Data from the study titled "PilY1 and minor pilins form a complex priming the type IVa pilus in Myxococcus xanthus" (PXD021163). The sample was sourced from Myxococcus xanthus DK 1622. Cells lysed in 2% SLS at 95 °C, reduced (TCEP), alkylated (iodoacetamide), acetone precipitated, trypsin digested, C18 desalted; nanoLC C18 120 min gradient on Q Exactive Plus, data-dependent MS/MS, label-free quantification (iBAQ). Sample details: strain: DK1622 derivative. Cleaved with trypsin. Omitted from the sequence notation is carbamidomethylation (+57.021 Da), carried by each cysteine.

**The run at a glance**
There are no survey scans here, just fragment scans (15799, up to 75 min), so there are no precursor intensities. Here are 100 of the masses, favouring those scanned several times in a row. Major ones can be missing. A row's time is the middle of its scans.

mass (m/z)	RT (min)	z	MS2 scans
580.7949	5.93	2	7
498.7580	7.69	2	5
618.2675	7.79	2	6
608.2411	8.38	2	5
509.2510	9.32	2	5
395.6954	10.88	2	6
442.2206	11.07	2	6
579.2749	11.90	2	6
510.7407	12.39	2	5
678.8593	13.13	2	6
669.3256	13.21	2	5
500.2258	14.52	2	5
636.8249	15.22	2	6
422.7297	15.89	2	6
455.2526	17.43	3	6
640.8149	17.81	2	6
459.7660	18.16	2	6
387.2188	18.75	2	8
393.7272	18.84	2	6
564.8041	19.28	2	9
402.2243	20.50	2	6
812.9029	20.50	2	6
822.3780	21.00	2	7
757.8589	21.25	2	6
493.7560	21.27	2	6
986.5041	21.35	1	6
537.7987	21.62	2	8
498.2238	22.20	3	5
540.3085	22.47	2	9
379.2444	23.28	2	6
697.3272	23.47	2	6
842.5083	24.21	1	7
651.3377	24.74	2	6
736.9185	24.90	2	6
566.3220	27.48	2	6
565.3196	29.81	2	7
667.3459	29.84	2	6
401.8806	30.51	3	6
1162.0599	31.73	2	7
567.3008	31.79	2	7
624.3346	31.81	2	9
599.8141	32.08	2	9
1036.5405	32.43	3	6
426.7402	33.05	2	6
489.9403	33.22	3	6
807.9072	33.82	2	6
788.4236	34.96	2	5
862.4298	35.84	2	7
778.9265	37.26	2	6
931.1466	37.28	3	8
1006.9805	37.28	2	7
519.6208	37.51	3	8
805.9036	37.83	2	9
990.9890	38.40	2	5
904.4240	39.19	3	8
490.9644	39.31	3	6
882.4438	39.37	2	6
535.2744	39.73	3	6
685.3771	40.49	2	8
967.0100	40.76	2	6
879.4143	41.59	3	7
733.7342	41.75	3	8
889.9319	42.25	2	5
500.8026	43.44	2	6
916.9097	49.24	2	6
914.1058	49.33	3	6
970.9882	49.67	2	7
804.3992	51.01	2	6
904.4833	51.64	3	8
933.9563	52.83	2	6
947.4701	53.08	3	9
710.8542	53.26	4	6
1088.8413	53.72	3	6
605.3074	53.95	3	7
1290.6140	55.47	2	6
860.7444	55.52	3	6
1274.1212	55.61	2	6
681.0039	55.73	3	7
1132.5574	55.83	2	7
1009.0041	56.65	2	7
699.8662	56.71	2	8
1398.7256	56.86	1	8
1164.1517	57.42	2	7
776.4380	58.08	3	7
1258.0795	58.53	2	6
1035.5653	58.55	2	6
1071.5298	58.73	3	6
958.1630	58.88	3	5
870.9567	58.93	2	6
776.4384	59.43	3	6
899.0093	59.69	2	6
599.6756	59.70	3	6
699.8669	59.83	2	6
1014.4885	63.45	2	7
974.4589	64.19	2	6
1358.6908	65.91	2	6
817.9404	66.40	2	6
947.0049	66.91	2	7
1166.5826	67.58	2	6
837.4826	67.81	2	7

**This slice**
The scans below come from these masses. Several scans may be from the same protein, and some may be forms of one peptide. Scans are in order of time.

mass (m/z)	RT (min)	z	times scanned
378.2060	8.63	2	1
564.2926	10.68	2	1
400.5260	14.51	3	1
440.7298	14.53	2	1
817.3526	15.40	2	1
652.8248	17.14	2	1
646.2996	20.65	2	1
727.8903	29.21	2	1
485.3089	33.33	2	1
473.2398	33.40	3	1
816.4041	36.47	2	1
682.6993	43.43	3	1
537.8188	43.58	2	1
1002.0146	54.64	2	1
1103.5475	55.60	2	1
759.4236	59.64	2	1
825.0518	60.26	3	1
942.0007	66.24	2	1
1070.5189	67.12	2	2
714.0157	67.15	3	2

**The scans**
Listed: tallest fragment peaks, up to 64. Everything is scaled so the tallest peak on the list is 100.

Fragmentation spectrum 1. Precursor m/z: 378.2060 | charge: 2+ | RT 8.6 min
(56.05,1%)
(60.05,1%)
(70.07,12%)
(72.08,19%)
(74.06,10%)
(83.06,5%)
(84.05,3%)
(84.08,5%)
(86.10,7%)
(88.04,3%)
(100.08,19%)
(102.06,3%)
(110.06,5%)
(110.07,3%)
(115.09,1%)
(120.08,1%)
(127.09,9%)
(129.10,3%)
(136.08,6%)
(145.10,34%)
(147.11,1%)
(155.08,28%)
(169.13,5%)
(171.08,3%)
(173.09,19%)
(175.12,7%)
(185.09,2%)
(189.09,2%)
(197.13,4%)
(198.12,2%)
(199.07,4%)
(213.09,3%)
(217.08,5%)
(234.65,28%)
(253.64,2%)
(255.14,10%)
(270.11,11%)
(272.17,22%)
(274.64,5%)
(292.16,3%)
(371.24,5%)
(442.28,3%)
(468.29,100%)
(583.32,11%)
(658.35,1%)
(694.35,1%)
Rank 1: ATDPVPR
ID confidence: very strong, 99%
Not ruled out: n/a
Fragment assignments:
| m/z | ion |
|---|---|
| 175.12 | y1 |
| 272.17 | y2 |
| 371.24 | y3 |
| 468.29 | y4 |
| 234.65 | y4^2+ |
| 583.32 | y5 |
| 292.16 | y5^2+ |
| 173.09 | b2 |
| 255.14 | y2-NH3 |
| 155.08 | b2-H2O |
| 270.11 | b3-H2O |
| 145.10 | a2 |
| 169.13 | internal PV-CO |
| 185.09 | internal DP-CO |
| 189.09 | internal TD-CO |
| 197.13 | internal PV |
| 199.07 | internal TD-H2O |
| 213.09 | internal DP |
| 217.08 | internal TD |
| 70.07 | imm P |
| 72.08 | imm V |
| 74.06 | imm T |
| 88.04 | imm D |

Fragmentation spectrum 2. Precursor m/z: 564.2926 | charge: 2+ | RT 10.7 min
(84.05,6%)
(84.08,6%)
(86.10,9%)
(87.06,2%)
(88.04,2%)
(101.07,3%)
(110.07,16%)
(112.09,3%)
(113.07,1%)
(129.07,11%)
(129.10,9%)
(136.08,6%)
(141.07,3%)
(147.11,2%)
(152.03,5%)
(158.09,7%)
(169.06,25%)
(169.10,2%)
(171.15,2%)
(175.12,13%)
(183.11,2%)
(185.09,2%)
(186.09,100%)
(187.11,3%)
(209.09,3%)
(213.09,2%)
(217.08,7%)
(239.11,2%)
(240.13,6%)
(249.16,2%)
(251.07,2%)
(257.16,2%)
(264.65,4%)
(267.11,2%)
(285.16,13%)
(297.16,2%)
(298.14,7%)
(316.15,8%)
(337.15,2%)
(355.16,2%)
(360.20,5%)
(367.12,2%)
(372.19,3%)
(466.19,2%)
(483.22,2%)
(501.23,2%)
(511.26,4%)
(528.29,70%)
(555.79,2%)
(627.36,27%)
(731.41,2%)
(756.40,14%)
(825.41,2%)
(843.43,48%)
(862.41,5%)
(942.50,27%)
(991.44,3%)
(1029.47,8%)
Rank 1: GQVSEVPAGAGR
ID confidence: very strong, 99%
Not ruled out: n/a
Fragment assignments:
| m/z | ion |
|---|---|
| 175.12 | y1 |
| 360.20 | y4 |
| 528.29 | y6 |
| 264.65 | y6^2+ |
| 627.36 | y7 |
| 756.40 | y8 |
| 843.43 | y9 |
| 942.50 | y10 |
| 186.09 | b2 |
| 285.16 | b3 |
| 372.19 | b4 |
| 501.23 | b5 |
| 825.41 | b9 |
| 511.26 | y6-NH3 |
| 169.06 | b2-NH3 |
| 355.16 | b4-NH3 |
| 483.22 | b5-H2O |
| 158.09 | a2 |
| 257.16 | a3 |
| 129.07 | internal AG |
| 169.10 | internal PA |
| 187.11 | internal VS |
| 217.08 | internal SE |
| 297.16 | internal PAGA |
| 298.14 | internal VSE-H2O |
| 316.15 | internal VSE |
| 84.05 | imm E-H2O |
| 101.07 | imm Q |
| 112.09 | imm R-NH3 |

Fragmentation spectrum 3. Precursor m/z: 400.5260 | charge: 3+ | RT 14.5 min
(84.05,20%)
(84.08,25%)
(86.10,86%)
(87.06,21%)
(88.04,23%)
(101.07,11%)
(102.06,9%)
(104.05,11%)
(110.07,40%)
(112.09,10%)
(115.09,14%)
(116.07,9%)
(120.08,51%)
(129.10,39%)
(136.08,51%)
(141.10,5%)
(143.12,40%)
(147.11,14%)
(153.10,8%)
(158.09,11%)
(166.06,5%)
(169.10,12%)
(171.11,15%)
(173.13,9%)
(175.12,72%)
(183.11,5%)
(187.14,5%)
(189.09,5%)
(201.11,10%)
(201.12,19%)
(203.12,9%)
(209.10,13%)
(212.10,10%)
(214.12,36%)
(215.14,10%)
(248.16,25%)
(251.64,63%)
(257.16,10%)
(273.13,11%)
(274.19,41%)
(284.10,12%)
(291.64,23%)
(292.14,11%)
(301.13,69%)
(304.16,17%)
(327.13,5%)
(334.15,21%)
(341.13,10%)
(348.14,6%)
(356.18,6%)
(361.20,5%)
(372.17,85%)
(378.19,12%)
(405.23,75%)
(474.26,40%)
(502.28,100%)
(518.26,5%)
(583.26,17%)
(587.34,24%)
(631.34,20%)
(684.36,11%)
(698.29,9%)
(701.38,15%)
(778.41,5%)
Rank 1: YHAPNDPMVR
ID confidence: very strong, 99%
Not ruled out: n/a
Fragment assignments:
| m/z | ion |
|---|---|
| 175.12 | y1 |
| 274.19 | y2 |
| 405.23 | y3 |
| 203.12 | y3^2+ |
| 502.28 | y4 |
| 251.64 | y4^2+ |
| 301.13 | b2 |
| 372.17 | b3 |
| 583.26 | b5 |
| 292.14 | b5^2+ |
| 698.29 | b6 |
| 158.09 | y1-NH3 |
| 257.16 | y2-NH3 |
| 341.13 | b6-NH3^2+ |
| 273.13 | a2 |
| 141.10 | internal AP-CO |
| 169.10 | internal AP |
| 209.10 | internal HA |
| 212.10 | internal PN |
| 327.13 | internal PND |
| 87.06 | imm N |
| 88.04 | imm D |
| 104.05 | imm M |
| 110.07 | imm H |
| 112.09 | imm R-NH3 |
| 136.08 | imm Y |

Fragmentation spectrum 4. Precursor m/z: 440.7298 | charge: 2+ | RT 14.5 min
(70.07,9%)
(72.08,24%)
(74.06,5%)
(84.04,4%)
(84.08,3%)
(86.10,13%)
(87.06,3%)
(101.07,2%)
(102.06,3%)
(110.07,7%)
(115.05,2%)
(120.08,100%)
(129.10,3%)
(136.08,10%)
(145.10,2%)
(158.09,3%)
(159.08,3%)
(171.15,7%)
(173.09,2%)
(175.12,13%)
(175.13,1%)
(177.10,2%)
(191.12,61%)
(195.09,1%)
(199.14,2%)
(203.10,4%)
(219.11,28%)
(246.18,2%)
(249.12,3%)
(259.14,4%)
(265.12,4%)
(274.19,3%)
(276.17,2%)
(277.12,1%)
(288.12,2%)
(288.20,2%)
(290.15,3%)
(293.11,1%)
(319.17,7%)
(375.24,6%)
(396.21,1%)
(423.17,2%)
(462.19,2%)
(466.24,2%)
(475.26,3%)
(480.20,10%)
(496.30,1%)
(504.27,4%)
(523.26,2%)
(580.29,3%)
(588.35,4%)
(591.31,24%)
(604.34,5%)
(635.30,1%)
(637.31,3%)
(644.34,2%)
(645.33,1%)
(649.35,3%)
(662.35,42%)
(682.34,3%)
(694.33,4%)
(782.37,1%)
Rank 1: AFASEVTR
ID confidence: very strong, 99%
Not ruled out: n/a
Fragment assignments:
| m/z | ion |
|---|---|
| 175.12 | y1 |
| 276.17 | y2 |
| 375.24 | y3 |
| 504.27 | y4 |
| 591.31 | y5 |
| 662.35 | y6 |
| 219.11 | b2 |
| 290.15 | b3 |
| 158.09 | y1-NH3 |
| 259.14 | y2-NH3 |
| 644.34 | y6-H2O |
| 645.33 | y6-NH3 |
| 396.21 | y7-H2O^2+ |
| 191.12 | a2 |
| 159.08 | internal AS |
| 288.12 | internal ASE |
| 72.08 | imm V |
| 74.06 | imm T |
| 84.04 | imm E-H2O |
| 102.06 | imm E |
| 120.08 | imm F |
Likely also present: HGGGGGGFGGGGFGSR (3+), giving b2 195.09, y3 319.17, b6 423.17, y4 466.24, b7 480.20, y5 523.26, y6 580.29, y7 637.31, y8 694.33

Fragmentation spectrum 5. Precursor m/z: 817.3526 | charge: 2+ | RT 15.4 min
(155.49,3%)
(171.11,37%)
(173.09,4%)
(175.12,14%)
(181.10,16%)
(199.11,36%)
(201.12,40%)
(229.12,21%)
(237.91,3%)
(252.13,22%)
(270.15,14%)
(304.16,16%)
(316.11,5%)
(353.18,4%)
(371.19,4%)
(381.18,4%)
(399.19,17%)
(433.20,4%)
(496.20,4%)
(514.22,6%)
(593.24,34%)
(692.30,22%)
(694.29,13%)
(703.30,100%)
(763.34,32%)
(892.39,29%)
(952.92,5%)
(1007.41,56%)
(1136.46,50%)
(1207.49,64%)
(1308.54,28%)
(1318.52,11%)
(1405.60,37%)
Rank 1: VEPTAEDEAVCEER
ID confidence: very strong, 99%
Not ruled out: n/a
Fragment assignments:
| m/z | ion |
|---|---|
| 175.12 | y1 |
| 304.16 | y2 |
| 433.20 | y3 |
| 593.24 | y4 |
| 692.30 | y5 |
| 763.34 | y6 |
| 892.39 | y7 |
| 1007.41 | y8 |
| 1136.46 | y9 |
| 1207.49 | y10 |
| 1308.54 | y11 |
| 1405.60 | y12 |
| 703.30 | y12^2+ |
| 229.12 | b2 |
| 694.29 | y12-H2O^2+ |
| 201.12 | a2 |
| 171.11 | internal AV |
| 173.09 | internal TA |
| 181.10 | internal PT-H2O |
| 199.11 | internal PT |
| 252.13 | internal PTA-H2O |
| 270.15 | internal PTA |
| 316.11 | internal AED |
| 399.19 | internal EPTA |
| 514.22 | internal PTAED |

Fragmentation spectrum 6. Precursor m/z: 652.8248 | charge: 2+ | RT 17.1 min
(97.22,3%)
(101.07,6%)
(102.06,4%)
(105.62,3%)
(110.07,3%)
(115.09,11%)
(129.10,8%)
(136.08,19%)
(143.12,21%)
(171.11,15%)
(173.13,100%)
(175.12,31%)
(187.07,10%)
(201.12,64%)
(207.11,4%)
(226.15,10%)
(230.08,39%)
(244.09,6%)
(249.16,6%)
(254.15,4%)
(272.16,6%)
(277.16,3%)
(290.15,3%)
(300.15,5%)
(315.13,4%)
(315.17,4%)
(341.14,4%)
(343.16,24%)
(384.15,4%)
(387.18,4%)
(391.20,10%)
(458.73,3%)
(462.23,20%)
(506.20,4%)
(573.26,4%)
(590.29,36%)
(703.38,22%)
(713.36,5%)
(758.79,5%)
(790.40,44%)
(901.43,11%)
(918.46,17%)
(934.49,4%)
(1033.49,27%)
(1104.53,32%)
Rank 1: SLADQSIQATDR
ID confidence: very strong, 99%
Not ruled out: n/a
Fragment assignments:
| m/z | ion |
|---|---|
| 175.12 | y1 |
| 290.15 | y2 |
| 391.20 | y3 |
| 462.23 | y4 |
| 590.29 | y5 |
| 703.38 | y6 |
| 790.40 | y7 |
| 918.46 | y8 |
| 1033.49 | y9 |
| 1104.53 | y10 |
| 201.12 | b2 |
| 272.16 | b3 |
| 387.18 | b4 |
| 573.26 | y5-NH3 |
| 901.43 | y8-NH3 |
| 254.15 | b3-H2O |
| 173.13 | a2 |
| 187.07 | internal AD |
| 244.09 | internal DQ |
| 300.15 | internal LAD |
| 315.13 | internal ADQ |
| 101.07 | imm Q |

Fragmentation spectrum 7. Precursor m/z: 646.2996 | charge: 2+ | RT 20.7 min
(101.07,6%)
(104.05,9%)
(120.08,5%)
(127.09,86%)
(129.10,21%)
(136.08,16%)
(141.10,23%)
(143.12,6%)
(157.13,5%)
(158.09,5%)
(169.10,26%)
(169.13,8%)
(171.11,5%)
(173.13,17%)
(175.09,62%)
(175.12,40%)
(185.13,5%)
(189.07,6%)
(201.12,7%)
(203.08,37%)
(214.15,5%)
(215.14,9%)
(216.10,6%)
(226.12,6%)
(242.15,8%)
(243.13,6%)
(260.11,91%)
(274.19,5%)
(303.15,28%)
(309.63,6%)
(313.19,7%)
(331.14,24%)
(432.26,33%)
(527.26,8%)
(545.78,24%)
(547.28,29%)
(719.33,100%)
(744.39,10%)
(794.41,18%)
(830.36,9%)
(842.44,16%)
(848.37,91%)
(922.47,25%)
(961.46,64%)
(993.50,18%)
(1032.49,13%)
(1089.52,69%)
Rank 1: AMGALEGDDASVR
ID confidence: very strong, 99%
Not ruled out: n/a
Fragment assignments:
| m/z | ion |
|---|---|
| 175.12 | y1 |
| 274.19 | y2 |
| 432.26 | y4 |
| 547.28 | y5 |
| 719.33 | y7 |
| 848.37 | y8 |
| 961.46 | y9 |
| 1032.49 | y10 |
| 1089.52 | y11 |
| 203.08 | b2 |
| 260.11 | b3 |
| 331.14 | b4 |
| 158.09 | y1-NH3 |
| 830.36 | y8-H2O |
| 175.09 | a2 |
| 303.15 | a4 |
| 157.13 | internal AL-CO |
| 185.13 | internal AL |
| 189.07 | internal MG |
| 215.14 | internal LE-CO |
| 242.15 | internal GAL |
| 243.13 | internal LE |
| 104.05 | imm M |

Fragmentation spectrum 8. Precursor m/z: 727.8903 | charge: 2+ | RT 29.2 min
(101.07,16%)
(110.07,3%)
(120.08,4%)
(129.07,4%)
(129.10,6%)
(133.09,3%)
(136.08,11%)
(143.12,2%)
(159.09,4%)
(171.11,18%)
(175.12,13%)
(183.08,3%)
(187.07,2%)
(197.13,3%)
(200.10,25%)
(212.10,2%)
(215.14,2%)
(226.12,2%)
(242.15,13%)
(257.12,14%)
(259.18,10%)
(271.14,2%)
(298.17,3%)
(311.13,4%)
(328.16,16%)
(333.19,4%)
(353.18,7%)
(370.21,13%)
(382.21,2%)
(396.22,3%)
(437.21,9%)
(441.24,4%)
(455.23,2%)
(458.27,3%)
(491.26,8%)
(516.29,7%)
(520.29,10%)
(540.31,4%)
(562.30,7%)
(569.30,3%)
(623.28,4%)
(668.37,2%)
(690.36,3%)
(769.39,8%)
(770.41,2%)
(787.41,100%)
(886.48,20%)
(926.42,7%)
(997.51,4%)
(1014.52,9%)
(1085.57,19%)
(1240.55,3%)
Rank 1: LGAQAQVPGAAGTWK
ID confidence: very strong, 99%
Not ruled out: n/a
Fragment assignments:
| m/z | ion |
|---|---|
| 333.19 | y2 |
| 491.26 | y4 |
| 562.30 | y5 |
| 690.36 | y7 |
| 787.41 | y8 |
| 886.48 | y9 |
| 1085.57 | y11 |
| 171.11 | b2 |
| 242.15 | b3 |
| 370.21 | b4 |
| 441.24 | b5 |
| 569.30 | b6 |
| 668.37 | b7 |
| 129.10 | y1-H2O |
| 769.39 | y8-H2O |
| 997.51 | y10-NH3 |
| 353.18 | b4-NH3 |
| 143.12 | a2 |
| 129.07 | internal GA |
| 197.13 | internal VP |
| 200.10 | internal AQ |
| 226.12 | internal PGA |
| 257.12 | internal GAQ |
| 271.14 | internal AQA |
| 328.16 | internal QAQ |
| 396.22 | internal AQVP |
| 455.23 | internal PGAAGT |
| 101.07 | imm Q |
| 159.09 | imm W |

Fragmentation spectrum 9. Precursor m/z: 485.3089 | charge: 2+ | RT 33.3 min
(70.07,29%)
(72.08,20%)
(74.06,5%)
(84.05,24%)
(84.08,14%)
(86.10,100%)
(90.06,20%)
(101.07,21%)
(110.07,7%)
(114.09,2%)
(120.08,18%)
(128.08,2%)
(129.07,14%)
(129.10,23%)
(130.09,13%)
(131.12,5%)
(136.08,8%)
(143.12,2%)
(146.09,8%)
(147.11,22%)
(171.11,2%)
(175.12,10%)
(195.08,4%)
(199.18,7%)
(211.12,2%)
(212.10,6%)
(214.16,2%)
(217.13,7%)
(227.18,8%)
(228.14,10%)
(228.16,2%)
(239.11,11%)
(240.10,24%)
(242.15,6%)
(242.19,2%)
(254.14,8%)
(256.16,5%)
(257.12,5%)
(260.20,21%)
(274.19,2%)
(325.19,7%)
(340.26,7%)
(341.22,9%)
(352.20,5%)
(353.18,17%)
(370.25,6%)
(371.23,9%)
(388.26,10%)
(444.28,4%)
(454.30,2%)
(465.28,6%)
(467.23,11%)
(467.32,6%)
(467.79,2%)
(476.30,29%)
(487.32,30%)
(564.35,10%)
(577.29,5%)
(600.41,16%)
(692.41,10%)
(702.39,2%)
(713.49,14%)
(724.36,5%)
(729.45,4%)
Rank 1: QQLIVQLK
ID confidence: very strong, 99%
Not ruled out: n/a
Fragment assignments:
| m/z | ion |
|---|---|
| 147.11 | y1 |
| 260.20 | y2 |
| 388.26 | y3 |
| 487.32 | y4 |
| 600.41 | y5 |
| 713.49 | y6 |
| 257.12 | b2 |
| 129.10 | y1-H2O |
| 130.09 | y1-NH3 |
| 242.19 | y2-H2O |
| 370.25 | y3-H2O |
| 371.23 | y3-NH3 |
| 239.11 | b2-H2O |
| 240.10 | b2-NH3 |
| 352.20 | b3-H2O |
| 353.18 | b3-NH3 |
| 465.28 | b4-H2O |
| 564.35 | b5-H2O |
| 692.41 | b6-H2O |
| 101.07 | a1 |
| 476.30 | parent-H2O^2+ |
| 199.18 | internal LI-CO |
| 214.16 | internal QL-CO |
| 227.18 | internal LI |
| 242.15 | internal QL |
| 341.22 | internal IVQ |
| 454.30 | internal QLIV |
| 72.08 | imm V |
| 84.05 | imm Q-NH3 |
| 84.08 | imm K-NH3 |
| 86.10 | imm L/I |

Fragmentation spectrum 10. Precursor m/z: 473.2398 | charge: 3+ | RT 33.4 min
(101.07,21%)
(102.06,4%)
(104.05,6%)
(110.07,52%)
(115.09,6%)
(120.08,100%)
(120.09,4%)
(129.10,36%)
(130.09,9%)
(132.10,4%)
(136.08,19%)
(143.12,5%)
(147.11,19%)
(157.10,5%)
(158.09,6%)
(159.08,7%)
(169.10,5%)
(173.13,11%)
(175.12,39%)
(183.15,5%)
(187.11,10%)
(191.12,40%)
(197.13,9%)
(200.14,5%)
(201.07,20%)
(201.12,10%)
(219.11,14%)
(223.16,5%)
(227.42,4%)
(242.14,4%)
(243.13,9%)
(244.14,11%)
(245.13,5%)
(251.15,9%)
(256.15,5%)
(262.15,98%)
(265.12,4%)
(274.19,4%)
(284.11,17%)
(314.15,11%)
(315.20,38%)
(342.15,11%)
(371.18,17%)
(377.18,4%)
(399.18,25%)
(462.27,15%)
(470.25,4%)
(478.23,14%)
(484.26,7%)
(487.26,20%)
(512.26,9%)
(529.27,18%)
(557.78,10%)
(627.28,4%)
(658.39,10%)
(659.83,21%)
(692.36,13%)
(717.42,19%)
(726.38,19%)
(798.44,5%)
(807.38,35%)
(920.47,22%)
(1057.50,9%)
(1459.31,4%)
Rank 1: VGGFHIDTLTDSR
ID confidence: very strong, 99%
Not ruled out: n/a
Fragment assignments:
| m/z | ion |
|---|---|
| 175.12 | y1 |
| 262.15 | y2 |
| 377.18 | y3 |
| 478.23 | y4 |
| 692.36 | y6 |
| 807.38 | y7 |
| 920.47 | y8 |
| 529.27 | y9^2+ |
| 659.83 | y12^2+ |
| 157.10 | b2 |
| 158.09 | y1-NH3 |
| 245.13 | y2-NH3 |
| 512.26 | b10-H2O^2+ |
| 129.10 | a2 |
| 223.16 | internal HI-CO |
| 251.15 | internal HI |
| 399.18 | internal GGFH |
| 110.07 | imm H |
| 120.08 | imm F |

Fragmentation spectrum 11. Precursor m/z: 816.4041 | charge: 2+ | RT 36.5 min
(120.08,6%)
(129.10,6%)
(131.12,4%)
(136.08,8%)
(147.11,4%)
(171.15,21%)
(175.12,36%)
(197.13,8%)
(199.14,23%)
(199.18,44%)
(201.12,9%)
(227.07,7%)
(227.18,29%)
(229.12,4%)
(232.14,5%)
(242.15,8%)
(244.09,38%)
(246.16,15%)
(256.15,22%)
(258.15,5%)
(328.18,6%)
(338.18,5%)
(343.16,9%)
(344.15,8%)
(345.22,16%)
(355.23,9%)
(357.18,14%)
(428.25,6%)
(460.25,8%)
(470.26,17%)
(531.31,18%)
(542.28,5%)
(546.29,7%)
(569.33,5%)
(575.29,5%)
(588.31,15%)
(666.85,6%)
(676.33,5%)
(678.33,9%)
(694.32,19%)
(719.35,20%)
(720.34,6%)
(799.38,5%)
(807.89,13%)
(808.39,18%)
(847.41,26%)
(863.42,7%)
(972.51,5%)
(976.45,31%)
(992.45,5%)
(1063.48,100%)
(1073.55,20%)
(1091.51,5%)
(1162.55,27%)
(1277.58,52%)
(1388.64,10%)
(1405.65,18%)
Rank 1: LLQDVSEQMQDVAR
ID confidence: very strong, 99%
Not ruled out: n/a
Fragment assignments:
| m/z | ion |
|---|---|
| 175.12 | y1 |
| 246.16 | y2 |
| 345.22 | y3 |
| 460.25 | y4 |
| 588.31 | y5 |
| 719.35 | y6 |
| 847.41 | y7 |
| 976.45 | y8 |
| 1063.48 | y9 |
| 1162.55 | y10 |
| 1277.58 | y11 |
| 1405.65 | y12 |
| 227.18 | b2 |
| 355.23 | b3 |
| 470.26 | b4 |
| 569.33 | b5 |
| 694.32 | y12-H2O^2+ |
| 199.18 | a2 |
| 807.89 | parent-NH3^2+ |
| 242.15 | internal LQ |
| 244.09 | internal QD |
| 343.16 | internal QDV |
| 357.18 | internal LQD |

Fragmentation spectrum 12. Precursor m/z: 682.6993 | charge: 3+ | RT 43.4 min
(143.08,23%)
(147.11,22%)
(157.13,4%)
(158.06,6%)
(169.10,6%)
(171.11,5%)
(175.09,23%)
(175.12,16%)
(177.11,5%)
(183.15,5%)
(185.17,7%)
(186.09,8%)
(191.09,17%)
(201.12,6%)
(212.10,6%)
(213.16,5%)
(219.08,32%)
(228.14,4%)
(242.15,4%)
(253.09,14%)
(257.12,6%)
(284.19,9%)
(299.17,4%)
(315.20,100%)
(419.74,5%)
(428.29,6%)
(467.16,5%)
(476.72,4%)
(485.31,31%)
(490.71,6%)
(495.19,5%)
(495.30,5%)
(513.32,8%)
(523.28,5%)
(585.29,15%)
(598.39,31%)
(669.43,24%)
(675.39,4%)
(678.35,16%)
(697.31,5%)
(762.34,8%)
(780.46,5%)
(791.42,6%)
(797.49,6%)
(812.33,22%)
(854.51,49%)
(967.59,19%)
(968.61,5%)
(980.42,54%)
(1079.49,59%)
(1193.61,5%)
Rank 1: SMVNGAHDPAVIGQALGLPAK
ID confidence: very strong, 99%
Not ruled out: n/a
Fragment assignments:
| m/z | ion |
|---|---|
| 147.11 | y1 |
| 315.20 | y3 |
| 428.29 | y4 |
| 485.31 | y5 |
| 598.39 | y6 |
| 669.43 | y7 |
| 797.49 | y8 |
| 854.51 | y9 |
| 967.59 | y10 |
| 675.39 | y14^2+ |
| 219.08 | b2 |
| 697.31 | b7 |
| 812.33 | b8 |
| 980.42 | b10 |
| 490.71 | b10^2+ |
| 1079.49 | b11 |
| 201.12 | y2-NH3 |
| 780.46 | y8-NH3 |
| 191.09 | a2 |
| 169.10 | internal PA |
| 171.11 | internal AV |
| 185.17 | internal VI-CO |
| 186.09 | internal GQ |
| 213.16 | internal VI |
| 253.09 | internal HD |
| 257.12 | internal GQA |
| 299.17 | internal IGQ |

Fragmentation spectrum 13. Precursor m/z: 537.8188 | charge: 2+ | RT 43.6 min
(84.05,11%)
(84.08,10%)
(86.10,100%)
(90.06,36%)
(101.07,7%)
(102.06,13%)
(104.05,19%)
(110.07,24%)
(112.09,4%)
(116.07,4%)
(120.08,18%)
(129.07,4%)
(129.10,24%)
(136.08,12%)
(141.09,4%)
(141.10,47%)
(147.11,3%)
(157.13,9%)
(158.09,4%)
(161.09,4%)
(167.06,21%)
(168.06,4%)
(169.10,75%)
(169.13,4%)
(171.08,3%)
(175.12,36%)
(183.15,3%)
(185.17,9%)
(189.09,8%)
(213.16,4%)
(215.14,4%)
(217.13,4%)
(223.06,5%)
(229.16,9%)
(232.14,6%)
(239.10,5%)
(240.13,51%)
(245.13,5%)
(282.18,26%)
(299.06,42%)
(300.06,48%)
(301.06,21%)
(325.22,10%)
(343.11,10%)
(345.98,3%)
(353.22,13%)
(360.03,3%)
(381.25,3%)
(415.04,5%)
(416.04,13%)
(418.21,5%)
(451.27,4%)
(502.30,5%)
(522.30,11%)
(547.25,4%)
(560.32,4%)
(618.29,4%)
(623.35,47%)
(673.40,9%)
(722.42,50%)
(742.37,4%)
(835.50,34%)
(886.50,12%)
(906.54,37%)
Rank 1: APALVTAYLR
ID confidence: very strong, 99%
Not ruled out: n/a
Fragment assignments:
| m/z | ion |
|---|---|
| 175.12 | y1 |
| 451.27 | y3 |
| 522.30 | y4 |
| 623.35 | y5 |
| 722.42 | y6 |
| 835.50 | y7 |
| 906.54 | y8 |
| 502.30 | y9^2+ |
| 169.10 | b2 |
| 240.13 | b3 |
| 353.22 | b4 |
| 158.09 | y1-NH3 |
| 141.10 | a2 |
| 325.22 | a4 |
| 185.17 | internal LV-CO |
| 213.16 | internal LV |
| 282.18 | internal PAL |
| 381.25 | internal PALV |
| 86.10 | imm L/I |
| 112.09 | imm R-NH3 |
| 136.08 | imm Y |

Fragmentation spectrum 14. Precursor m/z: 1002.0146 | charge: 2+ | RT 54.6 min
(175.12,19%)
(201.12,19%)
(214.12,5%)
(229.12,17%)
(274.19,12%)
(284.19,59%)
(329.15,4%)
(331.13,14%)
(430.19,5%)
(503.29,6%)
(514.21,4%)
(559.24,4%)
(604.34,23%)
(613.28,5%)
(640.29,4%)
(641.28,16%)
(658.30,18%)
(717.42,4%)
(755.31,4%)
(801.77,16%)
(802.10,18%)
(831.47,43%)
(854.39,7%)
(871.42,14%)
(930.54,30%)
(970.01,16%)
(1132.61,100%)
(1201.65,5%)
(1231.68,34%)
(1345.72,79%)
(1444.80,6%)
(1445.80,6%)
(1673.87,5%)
Rank 1: DLTDNVNVMAVNLTTQVR
ID confidence: very strong, 99%
Not ruled out: n/a
Fragment assignments:
| m/z | ion |
|---|---|
| 175.12 | y1 |
| 274.19 | y2 |
| 503.29 | y4 |
| 604.34 | y5 |
| 717.42 | y6 |
| 831.47 | y7 |
| 930.54 | y8 |
| 1132.61 | y10 |
| 1231.68 | y11 |
| 1345.72 | y12 |
| 1444.80 | y13 |
| 1673.87 | y15 |
| 229.12 | b2 |
| 559.24 | b5 |
| 658.30 | b6 |
| 871.42 | b8 |
| 640.29 | b6-H2O |
| 641.28 | b6-NH3 |
| 854.39 | b8-NH3 |
| 201.12 | a2 |
| 214.12 | internal NV |
| 329.15 | internal DNV |
| 331.13 | internal TDN |
| 430.19 | internal TDNV |
| 1445.80 | y13 M+1 |

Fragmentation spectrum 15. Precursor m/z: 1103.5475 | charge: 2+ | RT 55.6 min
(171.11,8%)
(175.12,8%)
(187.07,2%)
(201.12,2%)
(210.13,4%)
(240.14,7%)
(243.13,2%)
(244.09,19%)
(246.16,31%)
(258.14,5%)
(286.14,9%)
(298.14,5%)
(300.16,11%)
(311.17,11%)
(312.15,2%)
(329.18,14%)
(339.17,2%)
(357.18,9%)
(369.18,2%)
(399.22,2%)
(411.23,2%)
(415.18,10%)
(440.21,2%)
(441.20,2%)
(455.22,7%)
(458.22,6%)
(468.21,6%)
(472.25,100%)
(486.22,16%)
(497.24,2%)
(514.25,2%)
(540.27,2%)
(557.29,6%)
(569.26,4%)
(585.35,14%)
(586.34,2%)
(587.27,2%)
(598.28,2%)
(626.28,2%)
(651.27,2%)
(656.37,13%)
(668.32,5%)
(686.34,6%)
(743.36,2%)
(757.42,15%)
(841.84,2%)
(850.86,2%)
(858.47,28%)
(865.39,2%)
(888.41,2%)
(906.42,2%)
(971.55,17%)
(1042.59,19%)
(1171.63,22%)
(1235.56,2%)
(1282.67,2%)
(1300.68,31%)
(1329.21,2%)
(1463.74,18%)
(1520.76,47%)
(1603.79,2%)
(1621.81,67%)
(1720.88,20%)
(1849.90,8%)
Rank 1: ADGLEVTGYEEALTTAIPEAR
ID confidence: very strong, 99%
Not ruled out: n/a
Fragment assignments:
| m/z | ion |
|---|---|
| 175.12 | y1 |
| 246.16 | y2 |
| 472.25 | y4 |
| 656.37 | y6 |
| 757.42 | y7 |
| 858.47 | y8 |
| 971.55 | y9 |
| 1042.59 | y10 |
| 1171.63 | y11 |
| 1300.68 | y12 |
| 1463.74 | y13 |
| 1520.76 | y14 |
| 1621.81 | y15 |
| 1720.88 | y16 |
| 1849.90 | y17 |
| 187.07 | b2 |
| 244.09 | b3 |
| 357.18 | b4 |
| 486.22 | b5 |
| 686.34 | b7 |
| 743.36 | b8 |
| 906.42 | b9 |
| 1235.56 | b12 |
| 455.22 | y4-NH3 |
| 1282.67 | y12-H2O |
| 1603.79 | y15-H2O |
| 339.17 | b4-H2O |
| 468.21 | b5-H2O |
| 668.32 | b7-H2O |
| 888.41 | b9-H2O |
| 329.18 | a4 |
| 458.22 | a5 |
| 171.11 | internal GL |
| 201.12 | internal VT |
| 240.14 | internal VTG-H2O |
| 243.13 | internal LE |
| 258.14 | internal VTG |
| 286.14 | internal DGL |
| 298.14 | internal PEA |
| 300.16 | internal GLE |
| 399.22 | internal GLEV |
| 411.23 | internal AIPE |
| 415.18 | internal DGLE |

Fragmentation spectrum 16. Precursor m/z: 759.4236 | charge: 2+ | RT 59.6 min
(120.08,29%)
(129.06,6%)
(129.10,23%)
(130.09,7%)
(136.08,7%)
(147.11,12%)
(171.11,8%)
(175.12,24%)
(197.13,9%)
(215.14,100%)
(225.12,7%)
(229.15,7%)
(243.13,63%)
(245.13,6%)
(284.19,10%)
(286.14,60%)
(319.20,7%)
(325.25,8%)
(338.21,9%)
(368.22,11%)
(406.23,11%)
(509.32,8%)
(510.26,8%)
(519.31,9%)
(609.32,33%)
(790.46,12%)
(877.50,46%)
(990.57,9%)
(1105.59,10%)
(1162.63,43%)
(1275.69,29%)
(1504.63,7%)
Rank 1: EILGDLSSAILSTAK
ID confidence: very strong, 99%
Not ruled out: n/a
Fragment assignments:
| m/z | ion |
|---|---|
| 147.11 | y1 |
| 319.20 | y3 |
| 406.23 | y4 |
| 519.31 | y5 |
| 790.46 | y8 |
| 877.50 | y9 |
| 990.57 | y10 |
| 1105.59 | y11 |
| 1162.63 | y12 |
| 243.13 | b2 |
| 129.10 | y1-H2O |
| 130.09 | y1-NH3 |
| 225.12 | b2-H2O |
| 338.21 | b3-H2O |
| 510.26 | b5-H2O |
| 215.14 | a2 |
| 171.11 | internal LG |
| 286.14 | internal LGD |

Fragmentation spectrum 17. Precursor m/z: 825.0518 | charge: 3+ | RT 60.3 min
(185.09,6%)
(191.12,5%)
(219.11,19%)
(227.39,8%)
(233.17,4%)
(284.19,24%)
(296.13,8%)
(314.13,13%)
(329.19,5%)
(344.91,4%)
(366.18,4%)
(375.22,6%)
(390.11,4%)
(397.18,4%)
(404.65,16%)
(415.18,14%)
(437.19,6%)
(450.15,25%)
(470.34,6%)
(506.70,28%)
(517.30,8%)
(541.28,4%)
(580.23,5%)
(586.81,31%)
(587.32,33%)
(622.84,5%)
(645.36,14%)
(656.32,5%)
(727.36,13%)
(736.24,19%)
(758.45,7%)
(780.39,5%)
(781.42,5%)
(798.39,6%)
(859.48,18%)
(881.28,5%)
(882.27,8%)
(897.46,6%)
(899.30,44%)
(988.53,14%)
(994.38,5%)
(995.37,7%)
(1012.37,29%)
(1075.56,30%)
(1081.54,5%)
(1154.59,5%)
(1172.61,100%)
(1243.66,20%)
Rank 1: CNDSVCYLFAAPSETIQAAVEK
ID confidence: very strong, 99%
Not ruled out: n/a
Fragment assignments:
| m/z | ion |
|---|---|
| 375.22 | y3 |
| 517.30 | y5 |
| 645.36 | y6 |
| 758.45 | y7 |
| 859.48 | y8 |
| 988.53 | y9 |
| 1075.56 | y10 |
| 1172.61 | y11 |
| 586.81 | y11^2+ |
| 1243.66 | y12 |
| 390.11 | b3 |
| 736.24 | b6 |
| 899.30 | b7 |
| 1012.37 | b8 |
| 1154.59 | y11-H2O |
| 881.28 | b7-H2O |
| 882.27 | b7-NH3 |
| 994.38 | b8-H2O |
| 995.37 | b8-NH3 |
| 185.09 | internal PS |
| 191.12 | internal FA-CO |
| 219.11 | internal FA |
| 296.13 | internal PSE-H2O |
| 314.13 | internal PSE |
| 415.18 | internal PSET |
| 437.19 | internal CYL |
| 587.32 | y11^2+ M+1 |

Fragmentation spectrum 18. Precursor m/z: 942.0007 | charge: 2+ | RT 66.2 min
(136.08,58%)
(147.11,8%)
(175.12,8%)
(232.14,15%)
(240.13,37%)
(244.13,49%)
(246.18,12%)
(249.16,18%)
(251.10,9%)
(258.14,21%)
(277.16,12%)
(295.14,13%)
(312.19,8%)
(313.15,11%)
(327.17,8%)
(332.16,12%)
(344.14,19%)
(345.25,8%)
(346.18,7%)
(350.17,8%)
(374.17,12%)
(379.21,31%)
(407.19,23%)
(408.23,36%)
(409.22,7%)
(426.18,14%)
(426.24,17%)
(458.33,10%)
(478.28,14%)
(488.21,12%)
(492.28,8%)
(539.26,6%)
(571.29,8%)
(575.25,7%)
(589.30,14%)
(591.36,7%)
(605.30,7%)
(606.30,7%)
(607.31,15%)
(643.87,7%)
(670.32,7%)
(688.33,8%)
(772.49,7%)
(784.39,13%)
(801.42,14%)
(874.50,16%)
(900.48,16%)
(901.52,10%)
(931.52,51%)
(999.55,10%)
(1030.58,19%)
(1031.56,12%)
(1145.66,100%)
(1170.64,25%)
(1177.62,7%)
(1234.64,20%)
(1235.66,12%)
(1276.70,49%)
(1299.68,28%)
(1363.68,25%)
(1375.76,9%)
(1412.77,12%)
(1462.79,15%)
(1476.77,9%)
Rank 1: GSIYSVMPFENSLLVVK
ID confidence: very strong, 99%
Not ruled out: n/a
Fragment assignments:
| m/z | ion |
|---|---|
| 147.11 | y1 |
| 246.18 | y2 |
| 345.25 | y3 |
| 458.33 | y4 |
| 772.49 | y7 |
| 1145.66 | y10 |
| 1276.70 | y11 |
| 1375.76 | y12 |
| 1462.79 | y13 |
| 258.14 | b3 |
| 1030.58 | y9-H2O |
| 240.13 | b3-H2O |
| 589.30 | b6-H2O |
| 332.16 | internal YSV-H2O |
| 350.17 | internal YSV |
| 374.17 | internal PFE |
| 488.21 | internal PFEN |
| 575.25 | internal PFENS |
| 688.33 | internal PFENSL |
| 136.08 | imm Y |

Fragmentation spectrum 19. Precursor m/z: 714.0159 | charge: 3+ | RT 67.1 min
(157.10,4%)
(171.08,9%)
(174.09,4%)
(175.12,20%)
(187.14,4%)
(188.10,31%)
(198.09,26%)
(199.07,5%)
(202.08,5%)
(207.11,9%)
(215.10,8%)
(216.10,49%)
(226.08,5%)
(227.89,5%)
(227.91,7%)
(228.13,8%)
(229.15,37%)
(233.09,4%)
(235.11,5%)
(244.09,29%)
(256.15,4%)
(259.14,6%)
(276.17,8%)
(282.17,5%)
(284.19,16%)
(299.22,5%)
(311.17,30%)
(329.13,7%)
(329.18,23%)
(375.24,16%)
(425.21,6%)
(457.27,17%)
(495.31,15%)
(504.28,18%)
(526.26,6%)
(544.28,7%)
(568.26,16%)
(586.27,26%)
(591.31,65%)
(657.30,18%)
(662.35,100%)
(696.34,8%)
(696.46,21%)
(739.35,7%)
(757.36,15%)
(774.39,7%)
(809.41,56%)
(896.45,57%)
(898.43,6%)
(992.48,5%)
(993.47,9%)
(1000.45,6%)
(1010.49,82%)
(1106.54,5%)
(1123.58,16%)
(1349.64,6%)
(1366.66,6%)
Rank 1: NTINTMVDQLNSFASEVTR
ID confidence: very strong, 99%
Not ruled out: n/a
Fragment assignments:
| m/z | ion |
|---|---|
| 175.12 | y1 |
| 276.17 | y2 |
| 375.24 | y3 |
| 504.28 | y4 |
| 591.31 | y5 |
| 662.35 | y6 |
| 809.41 | y7 |
| 896.45 | y8 |
| 1010.49 | y9 |
| 1123.58 | y10 |
| 1366.66 | y12 |
| 216.10 | b2 |
| 329.18 | b3 |
| 544.28 | b5 |
| 774.39 | b7 |
| 259.14 | y2-NH3 |
| 992.48 | y9-H2O |
| 993.47 | y9-NH3 |
| 1349.64 | y12-NH3 |
| 198.09 | b2-H2O |
| 199.07 | b2-NH3 |
| 311.17 | b3-H2O |
| 425.21 | b4-H2O |
| 526.26 | b5-H2O |
| 657.30 | b6-H2O |
| 757.36 | b7-NH3 |
| 188.10 | a2 |
| 174.09 | internal NS-CO |
| 202.08 | internal NS |
| 207.11 | internal SF-CO |
| 215.10 | internal VD |
| 228.13 | internal IN |
| 233.09 | internal TM |
| 235.11 | internal SF |
| 244.09 | internal DQ |

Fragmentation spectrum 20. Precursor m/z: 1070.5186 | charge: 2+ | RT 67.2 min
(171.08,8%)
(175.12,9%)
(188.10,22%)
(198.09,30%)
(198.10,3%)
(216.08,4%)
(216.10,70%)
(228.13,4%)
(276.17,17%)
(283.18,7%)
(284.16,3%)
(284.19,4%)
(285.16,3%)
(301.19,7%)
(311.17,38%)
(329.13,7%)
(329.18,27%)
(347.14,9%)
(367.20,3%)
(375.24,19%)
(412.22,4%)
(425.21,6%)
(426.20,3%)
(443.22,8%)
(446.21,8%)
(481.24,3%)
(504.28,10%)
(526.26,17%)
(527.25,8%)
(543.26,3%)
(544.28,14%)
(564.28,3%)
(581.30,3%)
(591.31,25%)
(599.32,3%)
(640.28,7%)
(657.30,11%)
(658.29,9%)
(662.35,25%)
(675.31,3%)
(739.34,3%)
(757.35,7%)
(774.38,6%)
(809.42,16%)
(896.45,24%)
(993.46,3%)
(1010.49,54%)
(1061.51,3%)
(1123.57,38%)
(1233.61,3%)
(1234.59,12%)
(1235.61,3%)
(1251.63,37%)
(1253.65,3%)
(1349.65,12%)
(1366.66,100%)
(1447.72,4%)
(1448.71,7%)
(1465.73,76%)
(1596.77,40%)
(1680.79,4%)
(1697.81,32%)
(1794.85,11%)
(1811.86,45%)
Same neutral mass as scan 19, at another charge and at about the same time. The peaks in common include that scan's y4, y5, y6, y7, y8, y9, y10 and y12.
Rank 1: NTINTMVDQLNSFASEVTR
ID confidence: very strong, 99%
Not ruled out: n/a
Fragment assignments:
| m/z | ion |
|---|---|
| 175.12 | y1 |
| 276.17 | y2 |
| 375.24 | y3 |
| 504.28 | y4 |
| 591.31 | y5 |
| 662.35 | y6 |
| 809.42 | y7 |
| 896.45 | y8 |
| 1010.49 | y9 |
| 1123.57 | y10 |
| 1251.63 | y11 |
| 1366.66 | y12 |
| 1465.73 | y13 |
| 1596.77 | y14 |
| 1697.81 | y15 |
| 1811.86 | y16 |
| 216.10 | b2 |
| 329.18 | b3 |
| 443.22 | b4 |
| 544.28 | b5 |
| 675.31 | b6 |
| 774.38 | b7 |
| 993.46 | y9-NH3 |
| 1447.72 | y13-H2O |
| 1448.71 | y13-NH3 |
| 1680.79 | y15-NH3 |
| 1794.85 | y16-NH3 |
| 198.09 | b2-H2O |
| 311.17 | b3-H2O |
| 425.21 | b4-H2O |
| 426.20 | b4-NH3 |
| 526.26 | b5-H2O |
| 527.25 | b5-NH3 |
| 657.30 | b6-H2O |
| 658.29 | b6-NH3 |
| 757.35 | b7-NH3 |
| 188.10 | a2 |
| 301.19 | a3 |
| 1061.51 | parent-H2O^2+ |
| 228.13 | internal IN |
| 329.13 | internal NTM-H2O |
| 347.14 | internal NTM |
| 446.21 | internal NTMV |

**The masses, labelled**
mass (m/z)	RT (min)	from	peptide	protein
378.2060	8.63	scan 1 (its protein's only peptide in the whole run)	ATDPVPR	GlsB/YeaQ/YmgE family stress response membrane protein (Q1CZT9) (rests on one peptide)
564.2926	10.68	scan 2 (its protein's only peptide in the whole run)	GQVSEVPAGAGR	Lipoprotein (Q1CZQ2) (rests on one peptide)
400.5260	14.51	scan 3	YHAPNDPMVR	Spermine/spermidine synthase family protein (Q1D247)
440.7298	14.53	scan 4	AFASEVTR	histidine kinase (Q1CXM1)
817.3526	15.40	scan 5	VEPTAEDEAVCEER	Lipoprotein (Q1DDG2)
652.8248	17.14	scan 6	SLADQSIQATDR	Methyl-accepting chemotaxis protein (Q1DDY4)
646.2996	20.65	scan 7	AMGALEGDDASVR	Acetyltransferase, GNAT family (Q1D035)
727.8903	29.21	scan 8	LGAQAQVPGAAGTWK	histidine kinase (Q1CXM1)
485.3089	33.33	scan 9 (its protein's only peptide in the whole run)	QQLIVQLK	Uncharacterized protein (Q1DCM7) (rests on one peptide)
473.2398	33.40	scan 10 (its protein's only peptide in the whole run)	VGGFHIDTLTDSR	histidine kinase (Q1D948) (rests on one peptide)
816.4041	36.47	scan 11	LLQDVSEQMQDVAR	Methyl-accepting chemotaxis protein (Q1DDY4)
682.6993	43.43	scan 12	SMVNGAHDPAVIGQALGLPAK	Lipoprotein (Q1CWM1)
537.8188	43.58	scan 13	APALVTAYLR	Spermine/spermidine synthase family protein (Q1D247)
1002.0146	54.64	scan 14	DLTDNVNVMAVNLTTQVR	histidine kinase (Q1CXM1)
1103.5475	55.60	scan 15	ADGLEVTGYEEALTTAIPEAR	5'-nucleotidase family protein (Q1D9I3)
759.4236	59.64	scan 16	EILGDLSSAILSTAK	Methyl-accepting chemotaxis protein (Q1DDY4)
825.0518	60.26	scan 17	CNDSVCYLFAAPSETIQAAVEK	Lipoprotein (Q1CWM1)
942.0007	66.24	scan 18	GSIYSVMPFENSLLVVK	5'-nucleotidase family protein (Q1D9I3)
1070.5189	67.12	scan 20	NTINTMVDQLNSFASEVTR	histidine kinase (Q1CXM1)
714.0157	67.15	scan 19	NTINTMVDQLNSFASEVTR	histidine kinase (Q1CXM1)

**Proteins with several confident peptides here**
- Scans 3 and 13: 2 peptides of Spermine/spermidine synthase family protein (MXAN_5122, Q1D247). These scans cover residues 824-833 and 880-889 of its 958 residues.
- Scans 4, 8, 14, 19 and 20: 4 peptides of histidine kinase (MXAN_6735, Q1CXM1). These scans cover residues 438-452, 512-519, 593-611 and 637-654 of its 2478 residues.
- Scans 6, 11 and 16: 3 peptides of Methyl-accepting chemotaxis protein (MXAN_0878, Q1DDY4). These scans cover residues 505-516, 519-533 and 614-627 of its 631 residues.
- Scans 12 and 17: 2 peptides of Lipoprotein (MXAN_7089, Q1CWM1). These scans cover residues 93-135 of its 206 residues.
- Scans 15 and 18: 2 peptides of 5'-nucleotidase family protein (MXAN_2470, Q1D9I3). These scans cover residues 214-234 and 400-416 of its 513 residues.